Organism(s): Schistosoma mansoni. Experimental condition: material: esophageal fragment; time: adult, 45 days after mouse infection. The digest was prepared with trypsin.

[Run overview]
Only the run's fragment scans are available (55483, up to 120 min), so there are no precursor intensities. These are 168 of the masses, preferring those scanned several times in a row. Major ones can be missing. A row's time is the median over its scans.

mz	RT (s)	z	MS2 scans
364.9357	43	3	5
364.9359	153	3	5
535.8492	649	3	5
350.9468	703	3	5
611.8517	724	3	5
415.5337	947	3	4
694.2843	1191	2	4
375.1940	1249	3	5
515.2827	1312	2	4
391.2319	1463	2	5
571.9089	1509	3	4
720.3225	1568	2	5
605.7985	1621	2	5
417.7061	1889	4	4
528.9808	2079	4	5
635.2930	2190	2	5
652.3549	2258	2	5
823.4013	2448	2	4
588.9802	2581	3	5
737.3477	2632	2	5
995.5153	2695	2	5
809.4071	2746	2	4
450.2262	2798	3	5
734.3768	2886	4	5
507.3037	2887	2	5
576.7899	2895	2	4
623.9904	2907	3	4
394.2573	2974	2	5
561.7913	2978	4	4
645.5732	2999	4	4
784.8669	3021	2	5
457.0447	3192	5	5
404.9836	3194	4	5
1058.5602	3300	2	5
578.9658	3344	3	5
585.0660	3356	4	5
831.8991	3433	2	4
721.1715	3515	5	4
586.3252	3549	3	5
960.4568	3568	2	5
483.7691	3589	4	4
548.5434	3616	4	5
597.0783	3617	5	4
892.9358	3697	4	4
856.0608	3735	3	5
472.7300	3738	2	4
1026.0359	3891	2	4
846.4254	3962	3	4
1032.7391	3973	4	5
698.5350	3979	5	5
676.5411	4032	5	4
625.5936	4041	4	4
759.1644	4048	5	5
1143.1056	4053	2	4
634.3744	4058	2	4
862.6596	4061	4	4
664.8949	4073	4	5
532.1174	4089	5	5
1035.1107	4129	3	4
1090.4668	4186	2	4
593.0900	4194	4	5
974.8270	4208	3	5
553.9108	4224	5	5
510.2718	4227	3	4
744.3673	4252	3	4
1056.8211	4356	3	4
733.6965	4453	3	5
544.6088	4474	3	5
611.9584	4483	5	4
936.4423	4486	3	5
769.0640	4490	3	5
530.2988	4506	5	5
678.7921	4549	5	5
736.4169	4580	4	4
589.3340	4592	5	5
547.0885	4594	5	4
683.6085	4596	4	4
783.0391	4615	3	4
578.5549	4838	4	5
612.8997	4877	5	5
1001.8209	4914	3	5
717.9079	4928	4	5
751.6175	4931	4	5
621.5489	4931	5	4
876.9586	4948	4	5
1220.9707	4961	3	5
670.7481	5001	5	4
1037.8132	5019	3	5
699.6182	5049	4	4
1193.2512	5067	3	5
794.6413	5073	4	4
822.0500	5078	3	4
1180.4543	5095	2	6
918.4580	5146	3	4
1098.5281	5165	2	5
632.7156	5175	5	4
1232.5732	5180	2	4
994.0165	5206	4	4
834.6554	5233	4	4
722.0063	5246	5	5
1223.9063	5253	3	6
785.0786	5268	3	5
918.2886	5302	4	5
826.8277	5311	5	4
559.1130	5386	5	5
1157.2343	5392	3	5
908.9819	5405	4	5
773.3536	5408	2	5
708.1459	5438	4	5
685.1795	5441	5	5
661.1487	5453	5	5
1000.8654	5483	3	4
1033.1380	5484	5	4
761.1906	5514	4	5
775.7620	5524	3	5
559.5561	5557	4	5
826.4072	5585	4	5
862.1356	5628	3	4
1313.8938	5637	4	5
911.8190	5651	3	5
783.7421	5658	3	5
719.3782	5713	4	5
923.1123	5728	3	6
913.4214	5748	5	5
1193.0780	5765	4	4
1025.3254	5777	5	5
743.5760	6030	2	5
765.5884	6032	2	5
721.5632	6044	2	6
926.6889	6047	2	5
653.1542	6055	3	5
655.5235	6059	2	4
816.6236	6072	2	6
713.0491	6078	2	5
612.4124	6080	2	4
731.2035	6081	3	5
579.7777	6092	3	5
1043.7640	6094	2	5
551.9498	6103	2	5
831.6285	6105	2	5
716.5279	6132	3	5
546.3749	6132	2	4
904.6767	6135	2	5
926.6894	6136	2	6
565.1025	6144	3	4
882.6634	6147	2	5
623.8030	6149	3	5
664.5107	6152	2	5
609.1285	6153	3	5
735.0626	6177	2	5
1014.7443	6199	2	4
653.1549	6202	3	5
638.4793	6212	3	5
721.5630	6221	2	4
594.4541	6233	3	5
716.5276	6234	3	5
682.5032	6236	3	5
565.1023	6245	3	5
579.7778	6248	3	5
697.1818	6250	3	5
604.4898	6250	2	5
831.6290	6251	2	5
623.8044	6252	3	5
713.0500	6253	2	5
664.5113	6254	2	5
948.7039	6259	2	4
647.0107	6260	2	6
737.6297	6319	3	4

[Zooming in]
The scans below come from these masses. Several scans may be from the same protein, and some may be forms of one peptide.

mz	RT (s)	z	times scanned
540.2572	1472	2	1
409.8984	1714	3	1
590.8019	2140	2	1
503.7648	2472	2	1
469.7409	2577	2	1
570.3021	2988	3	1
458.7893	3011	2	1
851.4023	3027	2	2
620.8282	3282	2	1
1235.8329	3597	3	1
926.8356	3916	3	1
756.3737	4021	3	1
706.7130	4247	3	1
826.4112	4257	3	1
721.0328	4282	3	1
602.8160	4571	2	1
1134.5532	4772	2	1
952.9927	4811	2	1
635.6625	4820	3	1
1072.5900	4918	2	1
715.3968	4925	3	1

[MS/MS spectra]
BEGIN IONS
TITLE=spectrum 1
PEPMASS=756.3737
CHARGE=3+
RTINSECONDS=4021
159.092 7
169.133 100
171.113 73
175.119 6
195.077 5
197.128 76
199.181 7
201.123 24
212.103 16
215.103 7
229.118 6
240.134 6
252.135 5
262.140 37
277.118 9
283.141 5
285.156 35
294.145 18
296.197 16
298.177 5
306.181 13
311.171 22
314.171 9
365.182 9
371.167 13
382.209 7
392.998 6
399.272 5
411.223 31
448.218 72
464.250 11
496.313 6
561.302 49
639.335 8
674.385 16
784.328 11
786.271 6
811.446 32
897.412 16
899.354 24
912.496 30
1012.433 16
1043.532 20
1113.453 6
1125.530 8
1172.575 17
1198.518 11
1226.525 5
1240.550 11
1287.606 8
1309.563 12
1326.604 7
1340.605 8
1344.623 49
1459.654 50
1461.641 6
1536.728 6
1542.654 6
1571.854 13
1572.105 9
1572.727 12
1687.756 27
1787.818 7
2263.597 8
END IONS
Candidate: VANPVVDLDGDEMTHIIWDK
Chance of being right: 99%
From: Isocitrate dehydrogenase [NADP] (A0A3Q0KRX7)
What each peak is: {"y2": 262.140, "y3": 448.218, "y4": 561.302, "y5": 674.385, "y6": 811.446, "y7": 912.496, "y8": 1043.532, "y9": 1172.575, "y10": 1287.606, "y11": 1344.623, "y12": 1459.654, "y13": 1572.727, "y14": 1687.756, "b2": 171.113, "b3": 285.156, "b4": 382.209, "y11-H2O": 1326.604, "b4-NH3": 365.182, "b5-NH3": 464.250, "PV-CO internal": 169.133, "PV internal": 197.128, "DL-CO internal": 201.123, "NP internal": 212.103, "VD internal": 215.103, "DL internal": 229.118, "ANP internal": 283.141, "PVV internal": 296.197, "NPV internal": 311.171, "VVD internal": 314.171, "PVVD internal": 411.223, "PVVDLD internal": 639.335, "imm W": 159.092}

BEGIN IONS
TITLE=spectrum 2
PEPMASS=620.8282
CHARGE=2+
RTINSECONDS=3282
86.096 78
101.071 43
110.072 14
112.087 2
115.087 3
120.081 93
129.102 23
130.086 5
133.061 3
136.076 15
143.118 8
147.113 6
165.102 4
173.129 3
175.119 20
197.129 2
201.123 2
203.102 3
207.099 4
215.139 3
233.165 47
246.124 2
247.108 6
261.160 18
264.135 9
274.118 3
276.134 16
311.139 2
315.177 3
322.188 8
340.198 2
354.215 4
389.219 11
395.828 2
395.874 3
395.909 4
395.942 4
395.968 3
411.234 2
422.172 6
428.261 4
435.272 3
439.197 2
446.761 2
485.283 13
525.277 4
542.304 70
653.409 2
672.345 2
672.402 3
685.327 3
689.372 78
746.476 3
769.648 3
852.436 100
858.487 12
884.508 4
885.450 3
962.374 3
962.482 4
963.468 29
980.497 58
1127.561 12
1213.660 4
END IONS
Candidate: LFQYFGGGPVR
Chance of being right: 99%
From: Putative syntaxin binding protein-1,2,3 (A0A3Q0KLU6)
What each peak is: {"y1": 175.119, "y4": 428.261, "y5": 485.283, "y6": 542.304, "y7": 689.372, "y8": 852.436, "y9": 980.497, "y10": 1127.561, "b2": 261.160, "b3": 389.219, "y3-NH3": 354.215, "y4-NH3": 411.234, "y6-NH3": 525.277, "y7-NH3": 672.345, "y9-NH3": 963.468, "a2": 233.165, "PV internal": 197.129, "FQ internal": 276.134, "YF internal": 311.139, "FQY internal": 439.197, "imm L/I": 86.096, "imm Q": 101.071, "imm R-NH3": 112.087, "imm F": 120.081, "imm Y": 136.076}

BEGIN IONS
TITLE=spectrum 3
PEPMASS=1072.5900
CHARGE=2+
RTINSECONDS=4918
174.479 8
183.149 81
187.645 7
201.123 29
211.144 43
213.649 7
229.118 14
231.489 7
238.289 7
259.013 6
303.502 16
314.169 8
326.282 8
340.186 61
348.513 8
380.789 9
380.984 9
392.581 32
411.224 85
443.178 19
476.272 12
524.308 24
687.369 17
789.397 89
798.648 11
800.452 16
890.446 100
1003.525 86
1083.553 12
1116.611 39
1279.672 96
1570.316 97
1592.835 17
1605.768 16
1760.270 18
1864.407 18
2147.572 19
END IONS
Candidate: EVLPIEAIYLITPTDESLK
Chance of being right: 90%
From: Putative syntaxin binding protein-1,2,3 (A0A3Q0KLU6)
What each peak is: {"y4": 476.272, "y7": 789.397, "y8": 890.446, "y9": 1003.525, "y10": 1116.611, "y11": 1279.672, "y14": 1592.835, "b2": 229.118, "a2": 201.123, "LP-CO internal": 183.149, "LP internal": 211.144, "IEA internal": 314.169, "PIE internal": 340.186, "PIEA internal": 411.224, "PTDE internal": 443.178, "PIEAI internal": 524.308, "PIEAIY internal": 687.369}

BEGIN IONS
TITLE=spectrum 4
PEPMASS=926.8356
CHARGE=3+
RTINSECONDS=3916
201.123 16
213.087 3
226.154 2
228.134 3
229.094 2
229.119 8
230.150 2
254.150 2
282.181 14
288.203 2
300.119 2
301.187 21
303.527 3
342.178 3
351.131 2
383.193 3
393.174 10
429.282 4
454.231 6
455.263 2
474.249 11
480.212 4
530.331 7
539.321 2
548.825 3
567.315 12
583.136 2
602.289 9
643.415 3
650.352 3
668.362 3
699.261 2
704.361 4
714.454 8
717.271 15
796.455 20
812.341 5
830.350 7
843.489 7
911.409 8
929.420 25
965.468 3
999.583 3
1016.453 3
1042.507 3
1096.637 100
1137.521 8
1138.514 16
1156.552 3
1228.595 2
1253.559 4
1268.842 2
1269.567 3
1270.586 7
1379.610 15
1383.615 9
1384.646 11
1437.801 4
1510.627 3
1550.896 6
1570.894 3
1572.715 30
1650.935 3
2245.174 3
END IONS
Candidate: VTVPDSSGTGDLVLNNLPGVEALTKPGK
Chance of being right: 90%
From: Putative phospholipase A-2-activating protein (A0A3Q0KCV0)
What each peak is: {"y3": 301.187, "y4": 429.282, "y5": 530.331, "y6": 643.415, "y7": 714.454, "y8": 843.489, "y10": 999.583, "y11": 1096.637, "y11++": 548.825, "y14": 1437.801, "y15": 1550.896, "b2": 201.123, "b11": 1016.453, "b13": 1228.595, "b3-H2O": 282.181, "PGV internal": 254.150, "PDS internal": 300.119, "LNN internal": 342.178, "PGVE internal": 383.193, "PGVEA internal": 454.231, "LNNL internal": 455.263, "PGVEAL internal": 567.315}

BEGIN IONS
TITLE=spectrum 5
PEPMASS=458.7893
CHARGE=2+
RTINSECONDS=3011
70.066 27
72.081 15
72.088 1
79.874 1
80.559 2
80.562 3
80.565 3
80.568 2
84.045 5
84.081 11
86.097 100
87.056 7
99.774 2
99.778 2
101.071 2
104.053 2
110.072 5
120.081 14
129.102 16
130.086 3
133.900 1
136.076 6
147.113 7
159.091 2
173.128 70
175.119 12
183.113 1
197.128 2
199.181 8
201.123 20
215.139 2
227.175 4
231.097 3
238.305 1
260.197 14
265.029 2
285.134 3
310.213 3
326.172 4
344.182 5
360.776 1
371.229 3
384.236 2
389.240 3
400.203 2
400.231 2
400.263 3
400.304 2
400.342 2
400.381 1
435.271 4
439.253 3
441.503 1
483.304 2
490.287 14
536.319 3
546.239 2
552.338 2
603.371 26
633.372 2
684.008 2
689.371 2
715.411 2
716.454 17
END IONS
Candidate: SLILTELK
Chance of being right: 99%
From: Putative ikappab kinase complex-associated protein (A0A3Q0KNT3)
What each peak is: {"y1": 147.113, "y2": 260.197, "y3": 389.240, "y4": 490.287, "y5": 603.371, "y6": 716.454, "b2": 201.123, "y1-H2O": 129.102, "y1-NH3": 130.086, "y3-H2O": 371.229, "b2-H2O": 183.113, "a2": 173.128, "LT-H2O internal": 197.128, "LI-CO internal": 199.181, "LT internal": 215.139, "LI internal": 227.175, "TE internal": 231.097, "LTE-H2O internal": 326.172, "LTE internal": 344.182, "imm E-H2O": 84.045, "imm K-NH3": 84.081, "imm L/I": 86.097}

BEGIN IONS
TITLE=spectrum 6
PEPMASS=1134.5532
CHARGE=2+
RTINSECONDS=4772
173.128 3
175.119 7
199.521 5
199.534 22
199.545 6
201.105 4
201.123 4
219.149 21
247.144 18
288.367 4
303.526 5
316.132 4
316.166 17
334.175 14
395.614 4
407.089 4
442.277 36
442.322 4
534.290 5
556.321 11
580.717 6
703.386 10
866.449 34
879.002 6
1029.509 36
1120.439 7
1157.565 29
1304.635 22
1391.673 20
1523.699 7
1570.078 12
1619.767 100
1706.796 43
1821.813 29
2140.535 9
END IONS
Candidate: VFSLDSPMSFQYYFNPVAR
Chance of being right: 90%
From: Putative syntaxin binding protein-1,2,3 (A0A3Q0KLU6)
What each peak is: {"y1": 175.119, "y4": 442.277, "y5": 556.321, "y6": 703.386, "y7": 866.449, "y8": 1029.509, "y9": 1157.565, "y10": 1304.635, "y11": 1391.673, "y13": 1619.767, "y14": 1706.796, "y15": 1821.813, "b2": 247.144, "b3": 334.175, "b3-H2O": 316.166, "a2": 219.149, "SL-CO internal": 173.128, "SL internal": 201.123, "SPM internal": 316.132}

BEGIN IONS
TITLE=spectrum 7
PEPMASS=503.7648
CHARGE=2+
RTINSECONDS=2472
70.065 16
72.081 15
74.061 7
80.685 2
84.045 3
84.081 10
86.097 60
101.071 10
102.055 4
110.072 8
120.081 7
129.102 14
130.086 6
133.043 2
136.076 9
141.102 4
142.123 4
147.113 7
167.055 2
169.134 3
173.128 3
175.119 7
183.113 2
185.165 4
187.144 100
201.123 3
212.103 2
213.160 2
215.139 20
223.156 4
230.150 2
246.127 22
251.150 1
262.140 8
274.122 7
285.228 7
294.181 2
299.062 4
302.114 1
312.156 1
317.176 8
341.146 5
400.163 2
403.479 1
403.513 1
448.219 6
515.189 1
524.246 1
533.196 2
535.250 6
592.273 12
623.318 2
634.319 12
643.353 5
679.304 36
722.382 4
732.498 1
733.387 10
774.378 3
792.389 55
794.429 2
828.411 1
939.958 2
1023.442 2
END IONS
Candidate: TIISGSWDK
Chance of being right: 99%
From: Putative phospholipase A-2-activating protein (A0A3Q0KCV0)
What each peak is: {"y1": 147.113, "y2": 262.140, "y3": 448.219, "y4": 535.250, "y5": 592.273, "y6": 679.304, "y7": 792.389, "b2": 215.139, "y1-H2O": 129.102, "y1-NH3": 130.086, "y7-H2O": 774.378, "a1": 74.061, "a2": 187.144, "IS-CO internal": 173.128, "IS-H2O internal": 183.113, "IS internal": 201.123, "WD internal": 302.114, "imm K-NH3": 84.081, "imm L/I": 86.097}

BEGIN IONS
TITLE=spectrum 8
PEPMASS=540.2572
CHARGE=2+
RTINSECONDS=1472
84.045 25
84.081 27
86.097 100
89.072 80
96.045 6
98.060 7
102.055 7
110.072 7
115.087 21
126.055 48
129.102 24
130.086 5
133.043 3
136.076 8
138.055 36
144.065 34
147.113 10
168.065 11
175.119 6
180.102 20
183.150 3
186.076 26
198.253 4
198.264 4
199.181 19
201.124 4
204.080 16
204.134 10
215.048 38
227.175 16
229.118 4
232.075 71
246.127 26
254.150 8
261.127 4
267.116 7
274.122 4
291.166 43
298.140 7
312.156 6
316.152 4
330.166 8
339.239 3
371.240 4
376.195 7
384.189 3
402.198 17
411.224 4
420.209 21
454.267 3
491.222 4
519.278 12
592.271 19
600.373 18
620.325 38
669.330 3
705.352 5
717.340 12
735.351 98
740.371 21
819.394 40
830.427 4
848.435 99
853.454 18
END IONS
Candidate: AC(cam)IDTVESGK
Chance of being right: 99%
From: Isocitrate dehydrogenase [NADP] (A0A3Q0KRX7)
What each peak is: {"y1": 147.113, "y2": 204.134, "y3": 291.166, "y4": 420.209, "y5": 519.278, "y6": 620.325, "y7": 735.351, "y8": 848.435, "b2": 232.075, "y1-H2O": 129.102, "y1-NH3": 130.086, "y4-H2O": 402.198, "y7-H2O": 717.340, "y8-H2O": 830.427, "a2": 204.080, "TV internal": 201.124, "ID internal": 229.118, "C(cam)I-CO internal": 246.127, "C(cam)I internal": 274.122, "DTV-H2O internal": 298.140, "IDT-H2O internal": 312.156, "DTV internal": 316.152, "IDT internal": 330.166, "imm E-H2O": 84.045, "imm K-NH3": 84.081, "imm L/I": 86.097, "imm E": 102.055, "imm C(cam)": 133.043}

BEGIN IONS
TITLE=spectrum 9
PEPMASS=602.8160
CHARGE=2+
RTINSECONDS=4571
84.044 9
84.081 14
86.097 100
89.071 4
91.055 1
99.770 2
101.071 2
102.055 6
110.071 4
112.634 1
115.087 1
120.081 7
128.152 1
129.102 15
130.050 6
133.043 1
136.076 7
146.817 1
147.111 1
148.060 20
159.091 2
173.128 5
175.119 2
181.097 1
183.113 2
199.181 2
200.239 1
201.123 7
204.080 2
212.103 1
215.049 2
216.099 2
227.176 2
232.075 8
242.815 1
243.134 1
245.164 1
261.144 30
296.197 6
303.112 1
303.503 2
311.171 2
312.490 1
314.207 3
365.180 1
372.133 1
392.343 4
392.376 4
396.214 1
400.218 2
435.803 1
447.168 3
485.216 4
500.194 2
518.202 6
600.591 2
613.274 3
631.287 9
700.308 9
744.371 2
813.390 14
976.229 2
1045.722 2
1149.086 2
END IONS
Candidate: AC(cam)ASQLLSILE
Chance of being right: 99%
From: Putative phospholipase A-2-activating protein (A0A3Q0KCV0)
What each peak is: {"y1": 148.060, "y2": 261.144, "b2": 232.075, "b3": 303.112, "b5": 518.202, "b6": 631.287, "b7": 744.371, "y1-H2O": 130.050, "y2-H2O": 243.134, "b4-H2O": 372.133, "b5-H2O": 500.194, "b6-H2O": 613.274, "b8-H2O": 813.390, "a2": 204.080, "LS-CO internal": 173.128, "LS-H2O internal": 183.113, "LL-CO internal": 199.181, "LS internal": 201.123, "SQ internal": 216.099, "LL internal": 227.176, "LLS-H2O internal": 296.197, "LLS internal": 314.207, "ASQL internal": 400.218, "C(cam)ASQ internal": 447.168, "imm E-H2O": 84.044, "imm L/I": 86.097, "imm Q": 101.071, "imm E": 102.055, "imm C(cam)": 133.043}

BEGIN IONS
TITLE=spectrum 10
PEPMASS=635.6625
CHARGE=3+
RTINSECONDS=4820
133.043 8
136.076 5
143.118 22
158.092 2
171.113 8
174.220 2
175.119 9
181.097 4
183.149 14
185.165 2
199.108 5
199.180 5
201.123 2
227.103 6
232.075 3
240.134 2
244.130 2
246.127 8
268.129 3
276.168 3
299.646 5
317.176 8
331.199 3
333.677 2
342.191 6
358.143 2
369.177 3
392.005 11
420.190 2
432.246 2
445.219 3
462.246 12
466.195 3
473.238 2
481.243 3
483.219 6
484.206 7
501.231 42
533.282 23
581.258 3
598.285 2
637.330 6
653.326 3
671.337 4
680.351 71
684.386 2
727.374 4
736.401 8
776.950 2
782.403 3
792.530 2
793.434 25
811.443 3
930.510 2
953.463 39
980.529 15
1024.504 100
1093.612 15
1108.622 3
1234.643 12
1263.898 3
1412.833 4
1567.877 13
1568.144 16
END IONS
Candidate: GLPTSTNPIAC(cam)IFAWTR
Chance of being right: 99%
From: Isocitrate dehydrogenase [NADP] (A0A3Q0KRX7)
What each peak is: {"y1": 175.119, "y2": 276.168, "y3": 462.246, "y4": 533.282, "y5": 680.351, "y6": 793.434, "y7": 953.463, "y8": 1024.504, "y10": 1234.643, "b2": 171.113, "b7": 671.337, "y1-NH3": 158.092, "y3-NH3": 445.219, "b7-H2O": 653.326, "a2": 143.118, "PT-H2O internal": 181.097, "PT internal": 199.108, "AC(cam) internal": 232.075, "PTSTN internal": 501.231, "PTSTNP internal": 598.285, "imm C(cam)": 133.043}

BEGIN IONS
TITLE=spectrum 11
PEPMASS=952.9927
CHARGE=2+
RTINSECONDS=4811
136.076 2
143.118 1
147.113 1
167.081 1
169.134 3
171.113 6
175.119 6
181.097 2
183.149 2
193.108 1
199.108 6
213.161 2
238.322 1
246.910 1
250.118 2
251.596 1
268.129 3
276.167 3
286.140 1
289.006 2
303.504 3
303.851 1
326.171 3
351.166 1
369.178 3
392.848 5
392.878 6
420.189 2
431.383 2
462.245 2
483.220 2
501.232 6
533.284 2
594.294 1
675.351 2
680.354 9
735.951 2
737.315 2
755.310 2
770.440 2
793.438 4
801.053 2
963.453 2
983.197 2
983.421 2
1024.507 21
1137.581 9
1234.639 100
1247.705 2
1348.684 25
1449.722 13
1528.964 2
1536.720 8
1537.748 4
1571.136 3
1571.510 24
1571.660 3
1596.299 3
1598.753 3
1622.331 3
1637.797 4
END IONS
The same neutral mass as scan 10, at another charge and at about the same time. The peaks in common include that scan's y1, y2, y3, y4, y5, y6, y8 and y10.
Candidate: GLPTSTNPIAC(cam)IFAWTR
Chance of being right: 99%
From: Isocitrate dehydrogenase [NADP] (A0A3Q0KRX7)
What each peak is: {"y1": 175.119, "y2": 276.167, "y3": 462.245, "y4": 533.284, "y5": 680.354, "y6": 793.438, "y8": 1024.507, "y9": 1137.581, "y10": 1234.639, "y11": 1348.684, "y12": 1449.722, "y14": 1637.797, "b2": 171.113, "a2": 143.118, "PT-H2O internal": 181.097, "PT internal": 199.108, "PTS-H2O internal": 268.129, "PTS internal": 286.140, "PTSTN internal": 501.232}

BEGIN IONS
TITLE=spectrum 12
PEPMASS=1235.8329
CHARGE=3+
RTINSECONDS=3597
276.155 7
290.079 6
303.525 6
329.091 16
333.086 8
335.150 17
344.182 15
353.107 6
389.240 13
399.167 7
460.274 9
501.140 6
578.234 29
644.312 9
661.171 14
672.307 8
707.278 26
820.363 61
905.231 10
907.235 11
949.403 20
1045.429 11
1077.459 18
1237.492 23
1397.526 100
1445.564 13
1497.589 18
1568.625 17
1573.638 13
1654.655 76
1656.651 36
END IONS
Candidate: EGC(cam)DGC(cam)EDMVLLGHTNYVSAVC(cam)C(cam)QELENEC(cam)R at M+1
Chance of being right: 80%
Other contenders: EGC(cam)DGC(cam)EDMVLLGHTN(deam)YVSAVC(cam)C(cam)QELENEC(cam)R (10%)
Either deamidation, or the instrument picked a heavier isotope.
From: Putative phospholipase A-2-activating protein (A0A3Q0KCV0)
What each peak is (first sequence): {"y2": 335.150, "y4": 578.234, "y5": 707.278, "y6": 820.363, "y7": 949.403, "y8": 1077.459, "y9": 1237.492, "y10": 1397.526, "y13": 1654.655, "b3-H2O": 329.091, "b5-H2O": 501.140, "b6-H2O": 661.171, "b8-H2O": 905.231, "b15-H2O": 1656.651, "C(cam)E internal": 290.079, "GC(cam)D internal": 333.086}

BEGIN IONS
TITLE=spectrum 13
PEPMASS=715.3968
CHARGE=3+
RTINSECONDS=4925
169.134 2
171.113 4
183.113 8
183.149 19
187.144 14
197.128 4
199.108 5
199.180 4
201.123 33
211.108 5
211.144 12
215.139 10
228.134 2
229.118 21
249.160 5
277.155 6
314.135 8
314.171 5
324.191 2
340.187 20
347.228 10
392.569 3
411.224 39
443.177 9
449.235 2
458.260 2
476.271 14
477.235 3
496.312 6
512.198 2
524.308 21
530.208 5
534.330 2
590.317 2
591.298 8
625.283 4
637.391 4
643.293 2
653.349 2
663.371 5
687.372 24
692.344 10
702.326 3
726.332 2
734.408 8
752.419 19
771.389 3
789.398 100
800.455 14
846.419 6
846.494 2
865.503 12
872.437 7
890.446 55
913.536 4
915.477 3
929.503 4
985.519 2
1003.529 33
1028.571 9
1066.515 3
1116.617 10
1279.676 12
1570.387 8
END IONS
Same neutral mass as scan 3, in a different charge state and at about the same time. Recurring here: scan 3's b2, y4, y7, y8, y9, y10 and y11.
Candidate: EVLPIEAIYLITPTDESLK
Chance of being right: 99%
From: Putative syntaxin binding protein-1,2,3 (A0A3Q0KLU6)
What each peak is: {"y3": 347.228, "y4": 476.271, "y5": 591.298, "y6": 692.344, "y7": 789.398, "y8": 890.446, "y9": 1003.529, "y10": 1116.617, "y11": 1279.676, "b2": 229.118, "b7": 752.419, "b8": 865.503, "b9": 1028.571, "y4-H2O": 458.260, "y7-H2O": 771.389, "y8-H2O": 872.437, "y9-H2O": 985.519, "b2-H2O": 211.108, "b3-H2O": 324.191, "b5-H2O": 534.330, "b6-H2O": 663.371, "b7-H2O": 734.408, "a2": 201.123, "TP-CO internal": 171.113, "LP-CO internal": 183.149, "IT-CO internal": 187.144, "IT-H2O internal": 197.128, "TP internal": 199.108, "LP internal": 211.144, "IT internal": 215.139, "IY-CO internal": 249.160, "IY internal": 277.155, "PTD internal": 314.135, "IEA internal": 314.171, "PIE internal": 340.187, "PIEA internal": 411.224, "PTDE internal": 443.177, "EAIY internal": 477.235, "PIEAI internal": 524.308, "PTDES internal": 530.208, "PTDESL internal": 643.293, "PIEAIY internal": 687.372}

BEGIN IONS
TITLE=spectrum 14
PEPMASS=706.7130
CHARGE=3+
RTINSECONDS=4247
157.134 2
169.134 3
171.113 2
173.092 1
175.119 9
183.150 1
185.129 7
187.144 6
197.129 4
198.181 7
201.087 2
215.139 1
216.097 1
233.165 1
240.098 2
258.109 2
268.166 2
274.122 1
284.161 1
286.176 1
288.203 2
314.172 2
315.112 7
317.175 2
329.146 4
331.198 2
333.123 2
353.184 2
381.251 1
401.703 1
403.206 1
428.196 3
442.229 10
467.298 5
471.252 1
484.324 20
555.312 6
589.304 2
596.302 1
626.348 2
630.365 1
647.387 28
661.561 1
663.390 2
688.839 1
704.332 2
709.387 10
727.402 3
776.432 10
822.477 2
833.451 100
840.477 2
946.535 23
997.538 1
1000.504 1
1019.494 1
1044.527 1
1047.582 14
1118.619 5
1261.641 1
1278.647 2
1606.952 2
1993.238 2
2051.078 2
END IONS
Candidate: IAEQIATLC(cam)ATLGEYPVIR
Chance of being right: 99%
From: Putative syntaxin binding protein-1,2,3 (A0A3Q0KLU6)
What each peak is: {"y1": 175.119, "y2": 288.203, "y4": 484.324, "y5": 647.387, "y6": 776.432, "y7": 833.451, "y8": 946.535, "y9": 1047.582, "y10": 1118.619, "y11": 1278.647, "b2": 185.129, "b3": 314.172, "b4": 442.229, "b5": 555.312, "b6": 626.348, "b7": 727.402, "b8": 840.477, "b9": 1000.504, "y4-NH3": 467.298, "y5-NH3": 630.365, "b7-H2O": 709.387, "b8-H2O": 822.477, "a2": 157.134, "a3": 286.176, "PV-CO internal": 169.134, "LG internal": 171.113, "AT internal": 173.092, "TL-CO internal": 187.144, "PV internal": 197.129, "AE internal": 201.087, "TL internal": 215.139, "EQ-H2O internal": 240.098, "EQ internal": 258.109, "LC(cam) internal": 274.122, "C(cam)AT-H2O internal": 315.112, "AEQ internal": 329.146, "C(cam)AT internal": 333.123}

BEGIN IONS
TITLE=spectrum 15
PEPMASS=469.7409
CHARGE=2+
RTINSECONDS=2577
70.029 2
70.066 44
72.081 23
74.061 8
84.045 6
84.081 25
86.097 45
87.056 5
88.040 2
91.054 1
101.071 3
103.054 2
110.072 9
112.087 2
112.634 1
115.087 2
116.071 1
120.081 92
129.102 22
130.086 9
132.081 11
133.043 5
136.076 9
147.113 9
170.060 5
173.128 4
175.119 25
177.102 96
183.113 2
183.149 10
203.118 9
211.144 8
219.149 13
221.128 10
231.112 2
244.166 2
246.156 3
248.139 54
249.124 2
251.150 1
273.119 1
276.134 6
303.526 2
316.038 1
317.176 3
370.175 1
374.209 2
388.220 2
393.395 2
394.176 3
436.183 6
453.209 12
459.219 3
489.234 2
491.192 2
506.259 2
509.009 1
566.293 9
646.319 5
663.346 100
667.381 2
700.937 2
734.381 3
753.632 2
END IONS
Candidate: unassigned

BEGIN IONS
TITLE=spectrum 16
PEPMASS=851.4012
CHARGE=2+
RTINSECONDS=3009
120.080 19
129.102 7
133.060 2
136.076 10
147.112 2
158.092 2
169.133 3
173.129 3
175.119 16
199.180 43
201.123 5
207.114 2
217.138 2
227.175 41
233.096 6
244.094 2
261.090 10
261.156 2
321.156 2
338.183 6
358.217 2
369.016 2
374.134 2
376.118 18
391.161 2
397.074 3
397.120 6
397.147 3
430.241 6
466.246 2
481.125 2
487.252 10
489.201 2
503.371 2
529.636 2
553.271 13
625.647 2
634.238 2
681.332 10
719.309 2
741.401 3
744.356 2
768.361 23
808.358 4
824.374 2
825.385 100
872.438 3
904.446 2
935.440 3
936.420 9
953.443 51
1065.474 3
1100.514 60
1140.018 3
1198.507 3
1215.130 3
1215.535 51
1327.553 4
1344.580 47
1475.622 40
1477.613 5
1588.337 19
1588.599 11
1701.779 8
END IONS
Candidate: LLMEDFQGSQSQYR
Chance of being right: 99%
From: Putative syntaxin binding protein-1,2,3 (A0A3Q0KLU6)
What each peak is: {"y1": 175.119, "y2": 338.183, "y3": 466.246, "y4": 553.271, "y5": 681.332, "y6": 768.361, "y7": 825.385, "y8": 953.443, "y9": 1100.514, "y10": 1215.535, "y11": 1344.580, "y12": 1475.622, "b2": 227.175, "b3": 358.217, "y1-NH3": 158.092, "y2-NH3": 321.156, "y7-NH3": 808.358, "y8-H2O": 935.440, "y8-NH3": 936.420, "y10-NH3": 1198.507, "y11-NH3": 1327.553, "a2": 199.180, "p": 1701.779, "ME-CO internal": 233.096, "ME internal": 261.090, "MED internal": 376.118, "DFQ internal": 391.161, "LMED internal": 489.201, "imm F": 120.080, "imm Y": 136.076}

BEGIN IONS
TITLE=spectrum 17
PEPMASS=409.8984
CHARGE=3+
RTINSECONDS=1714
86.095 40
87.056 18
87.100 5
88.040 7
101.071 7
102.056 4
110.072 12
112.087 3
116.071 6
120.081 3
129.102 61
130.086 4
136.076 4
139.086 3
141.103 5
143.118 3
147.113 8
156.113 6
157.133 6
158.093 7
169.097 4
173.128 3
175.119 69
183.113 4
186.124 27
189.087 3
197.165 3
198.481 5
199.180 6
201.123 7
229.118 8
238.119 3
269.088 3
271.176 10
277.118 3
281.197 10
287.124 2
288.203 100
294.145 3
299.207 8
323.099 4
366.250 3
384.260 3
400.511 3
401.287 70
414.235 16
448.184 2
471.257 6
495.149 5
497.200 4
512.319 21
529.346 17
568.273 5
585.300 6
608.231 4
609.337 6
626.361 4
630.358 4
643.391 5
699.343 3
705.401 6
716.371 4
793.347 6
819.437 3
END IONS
Candidate: GKLDGNNQLIR
Chance of being right: 99%
From: Isocitrate dehydrogenase [NADP] (A0A3Q0KRX7)
What each peak is: {"y1": 175.119, "y2": 288.203, "y3": 401.287, "y4": 529.346, "y5": 643.391, "b2": 186.124, "b3": 299.207, "b4": 414.235, "b5": 471.257, "b6": 585.300, "b7": 699.343, "y1-NH3": 158.093, "y2-NH3": 271.176, "y3-NH3": 384.260, "y4-NH3": 512.319, "y5-NH3": 626.361, "b2-NH3": 169.097, "b3-H2O": 281.197, "b3-H2O++": 141.103, "b6-NH3": 568.273, "LD-CO internal": 201.123, "LD internal": 229.118, "imm L/I": 86.095, "imm N": 87.056, "imm D": 88.040, "imm Q": 101.071, "imm R-NH3": 112.087}

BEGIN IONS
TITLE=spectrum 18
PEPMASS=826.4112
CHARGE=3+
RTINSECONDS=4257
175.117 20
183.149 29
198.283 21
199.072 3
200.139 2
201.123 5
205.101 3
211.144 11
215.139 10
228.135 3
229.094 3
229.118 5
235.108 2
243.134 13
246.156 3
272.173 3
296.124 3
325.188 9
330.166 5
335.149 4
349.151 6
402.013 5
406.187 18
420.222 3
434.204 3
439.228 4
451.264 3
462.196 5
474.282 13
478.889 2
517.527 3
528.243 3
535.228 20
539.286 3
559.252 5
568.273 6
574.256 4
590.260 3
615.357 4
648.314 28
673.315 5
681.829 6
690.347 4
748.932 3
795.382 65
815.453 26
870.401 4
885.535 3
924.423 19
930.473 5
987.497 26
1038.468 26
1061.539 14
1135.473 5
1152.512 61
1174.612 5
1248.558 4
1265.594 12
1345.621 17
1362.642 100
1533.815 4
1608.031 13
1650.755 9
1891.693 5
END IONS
Candidate: LESFNVQSPIPLNNEFLEAC(cam)R
Chance of being right: 99%
From: Putative phospholipase A-2-activating protein (A0A3Q0KCV0)
What each peak is: {"y1": 175.117, "y2": 335.149, "y3": 406.187, "y4": 535.228, "y5": 648.314, "y6": 795.382, "y7": 924.423, "y8": 1038.468, "y9": 1152.512, "y10": 1265.594, "y11": 1362.642, "y11++": 681.829, "b2": 243.134, "b3": 330.166, "b6": 690.347, "y10-NH3": 1248.558, "y11-NH3": 1345.621, "b5-NH3": 574.256, "b6-NH3": 673.315, "a2": 215.139, "PI-CO internal": 183.149, "VQ-CO internal": 200.139, "PI internal": 211.144, "VQ internal": 228.135, "NN internal": 229.094, "SF internal": 235.108, "PLN internal": 325.188, "SFN internal": 349.151, "PLNN internal": 439.228, "PLNNE internal": 568.273}

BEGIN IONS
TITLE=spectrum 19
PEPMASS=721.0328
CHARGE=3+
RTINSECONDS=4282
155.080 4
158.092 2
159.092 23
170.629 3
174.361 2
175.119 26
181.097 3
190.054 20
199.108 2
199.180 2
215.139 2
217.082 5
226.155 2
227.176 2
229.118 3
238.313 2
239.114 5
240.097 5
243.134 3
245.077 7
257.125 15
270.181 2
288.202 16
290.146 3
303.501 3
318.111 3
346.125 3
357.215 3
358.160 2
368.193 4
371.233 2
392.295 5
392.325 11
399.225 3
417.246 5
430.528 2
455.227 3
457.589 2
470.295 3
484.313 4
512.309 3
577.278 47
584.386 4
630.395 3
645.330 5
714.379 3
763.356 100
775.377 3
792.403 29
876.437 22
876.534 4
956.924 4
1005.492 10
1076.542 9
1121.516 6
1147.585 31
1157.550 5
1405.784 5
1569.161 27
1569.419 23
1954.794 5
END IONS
Candidate: VKEIILDETDELWC(cam)ELR
Chance of being right: 99%
From: Putative syntaxin binding protein-1,2,3 (A0A3Q0KLU6)
What each peak is: {"y1": 175.119, "y2": 288.202, "y3": 417.246, "y4": 577.278, "y5": 763.356, "y6": 876.437, "y7": 1005.492, "b3": 357.215, "b4": 470.295, "y1-NH3": 158.092, "II-CO internal": 199.180, "EI-CO internal": 215.139, "TD internal": 217.082, "II internal": 227.176, "LD internal": 229.118, "EI internal": 243.134, "DE internal": 245.077, "DET internal": 346.125, "LDE internal": 358.160, "KEII internal": 484.313, "imm W": 159.092}

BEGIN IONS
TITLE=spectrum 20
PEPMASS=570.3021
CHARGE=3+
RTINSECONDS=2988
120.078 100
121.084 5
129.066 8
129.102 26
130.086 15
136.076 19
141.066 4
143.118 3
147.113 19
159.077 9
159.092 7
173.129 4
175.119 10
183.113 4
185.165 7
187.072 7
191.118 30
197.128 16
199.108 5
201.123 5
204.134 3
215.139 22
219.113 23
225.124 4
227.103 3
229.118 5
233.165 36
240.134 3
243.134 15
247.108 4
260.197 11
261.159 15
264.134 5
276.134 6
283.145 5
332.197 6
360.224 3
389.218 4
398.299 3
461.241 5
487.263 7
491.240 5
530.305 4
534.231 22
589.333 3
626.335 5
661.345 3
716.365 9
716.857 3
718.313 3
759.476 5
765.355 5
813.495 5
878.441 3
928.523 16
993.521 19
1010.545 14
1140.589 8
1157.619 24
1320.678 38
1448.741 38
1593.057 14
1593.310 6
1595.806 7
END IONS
Against scan 2, the neutral mass is about 468.24 Da heavier. Shared peaks include that scan's b2, b3 and y1. Moved by the same mass: scan 2's y6 to 1010.545 (y11 here), y7 to 1157.619 (y12 here), y8 to 1320.678 (y13 here), y9 to 1448.741 (y14 here), y10 to 1595.806 (y15 here).
Candidate: LFQYFGGGPVRGPGTR
Chance of being right: 90%
From: Putative syntaxin binding protein-1,2,3 (A0A3Q0KLU6)
What each peak is: {"y1": 175.119, "y5": 487.263, "y11": 1010.545, "y12": 1157.619, "y13": 1320.678, "y14": 1448.741, "y15": 1595.806, "b2": 261.159, "b3": 389.218, "y6-NH3": 626.335, "y11-NH3": 993.521, "y12-NH3": 1140.589, "y14-NH3++": 716.365, "a2": 233.165, "GT-H2O internal": 141.066, "GT internal": 159.077, "PV internal": 197.128, "FQ internal": 276.134, "imm F": 120.078, "imm Y": 136.076}

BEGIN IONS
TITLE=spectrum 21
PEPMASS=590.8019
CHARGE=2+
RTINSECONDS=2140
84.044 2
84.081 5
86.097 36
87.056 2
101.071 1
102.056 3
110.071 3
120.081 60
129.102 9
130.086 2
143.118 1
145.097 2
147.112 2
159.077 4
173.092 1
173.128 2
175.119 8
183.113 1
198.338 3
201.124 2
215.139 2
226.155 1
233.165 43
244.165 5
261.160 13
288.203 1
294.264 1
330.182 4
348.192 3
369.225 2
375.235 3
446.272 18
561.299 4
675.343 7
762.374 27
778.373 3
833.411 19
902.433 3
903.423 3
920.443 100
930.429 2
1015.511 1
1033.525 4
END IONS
Candidate: FLSASNDASIR
Chance of being right: 99%
From: Putative phospholipase A-2-activating protein (A0A3Q0KCV0)
What each peak is: {"y1": 175.119, "y2": 288.203, "y3": 375.235, "y4": 446.272, "y5": 561.299, "y6": 675.343, "y7": 762.374, "y8": 833.411, "y9": 920.443, "y10": 1033.525, "b2": 261.160, "b3": 348.192, "y9-H2O": 902.433, "y9-NH3": 903.423, "y10-H2O": 1015.511, "b3-H2O": 330.182, "a2": 233.165, "SA internal": 159.077, "LS-CO internal": 173.128, "LS-H2O internal": 183.113, "LS internal": 201.124, "imm L/I": 86.097, "imm N": 87.056, "imm F": 120.081}

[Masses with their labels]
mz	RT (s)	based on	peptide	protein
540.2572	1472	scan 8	AC(cam)IDTVESGK	Isocitrate dehydrogenase [NADP] (A0A3Q0KRX7)
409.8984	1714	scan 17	GKLDGNNQLIR	Isocitrate dehydrogenase [NADP] (A0A3Q0KRX7)
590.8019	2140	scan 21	FLSASNDASIR	Putative phospholipase A-2-activating protein (A0A3Q0KCV0)
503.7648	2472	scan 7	TIISGSWDK	Putative phospholipase A-2-activating protein (A0A3Q0KCV0)
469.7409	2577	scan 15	no label	-
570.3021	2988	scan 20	LFQYFGGGPVRGPGTR	Putative syntaxin binding protein-1,2,3 (A0A3Q0KLU6)
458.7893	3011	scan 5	SLILTELK	Putative ikappab kinase complex-associated protein (A0A3Q0KNT3)
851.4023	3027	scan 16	LLMEDFQGSQSQYR	Putative syntaxin binding protein-1,2,3 (A0A3Q0KLU6)
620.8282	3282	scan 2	LFQYFGGGPVR	Putative syntaxin binding protein-1,2,3 (A0A3Q0KLU6)
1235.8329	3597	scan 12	EGC(cam)DGC(cam)EDMVLLGHTNYVSAVC(cam)C(cam)QELENEC(cam)R at M+1 (uncertain)	Putative phospholipase A-2-activating protein (A0A3Q0KCV0)
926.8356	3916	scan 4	VTVPDSSGTGDLVLNNLPGVEALTKPGK	Putative phospholipase A-2-activating protein (A0A3Q0KCV0)
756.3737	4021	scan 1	VANPVVDLDGDEMTHIIWDK	Isocitrate dehydrogenase [NADP] (A0A3Q0KRX7)
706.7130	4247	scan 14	IAEQIATLC(cam)ATLGEYPVIR	Putative syntaxin binding protein-1,2,3 (A0A3Q0KLU6)
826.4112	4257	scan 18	LESFNVQSPIPLNNEFLEAC(cam)R	Putative phospholipase A-2-activating protein (A0A3Q0KCV0)
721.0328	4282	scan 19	VKEIILDETDELWC(cam)ELR	Putative syntaxin binding protein-1,2,3 (A0A3Q0KLU6)
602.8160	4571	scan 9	AC(cam)ASQLLSILE	Putative phospholipase A-2-activating protein (A0A3Q0KCV0)
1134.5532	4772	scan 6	VFSLDSPMSFQYYFNPVAR	Putative syntaxin binding protein-1,2,3 (A0A3Q0KLU6)
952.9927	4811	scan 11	GLPTSTNPIAC(cam)IFAWTR	Isocitrate dehydrogenase [NADP] (A0A3Q0KRX7)
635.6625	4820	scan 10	GLPTSTNPIAC(cam)IFAWTR	Isocitrate dehydrogenase [NADP] (A0A3Q0KRX7)
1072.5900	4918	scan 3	EVLPIEAIYLITPTDESLK	Putative syntaxin binding protein-1,2,3 (A0A3Q0KLU6)
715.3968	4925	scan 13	EVLPIEAIYLITPTDESLK	Putative syntaxin binding protein-1,2,3 (A0A3Q0KLU6)

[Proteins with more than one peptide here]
- Scans 1, 8, 10, 11 and 17: 4 peptides of Isocitrate dehydrogenase [NADP] (A0A3Q0KRX7). These scans cover residues 30-49, 345-361, 367-377 and 385-394 of its 434 residues.
- Scans 2, 3, 6, 13, 14, 16, 19 and 20: 7 peptides of Putative syntaxin binding protein-1,2,3 (A0A3Q0KLU6). These scans cover residues 63-95, 139-157, 168-186, 272-288 and 504-519 of its 622 residues.
- Scans 4, 7, 9, 12, 18 and 21: 6 peptides of Putative phospholipase A-2-activating protein (A0A3Q0KCV0). These scans cover residues 46-76, 117-125, 216-226, 345-372, 542-562 and 863-873 of its 873 residues.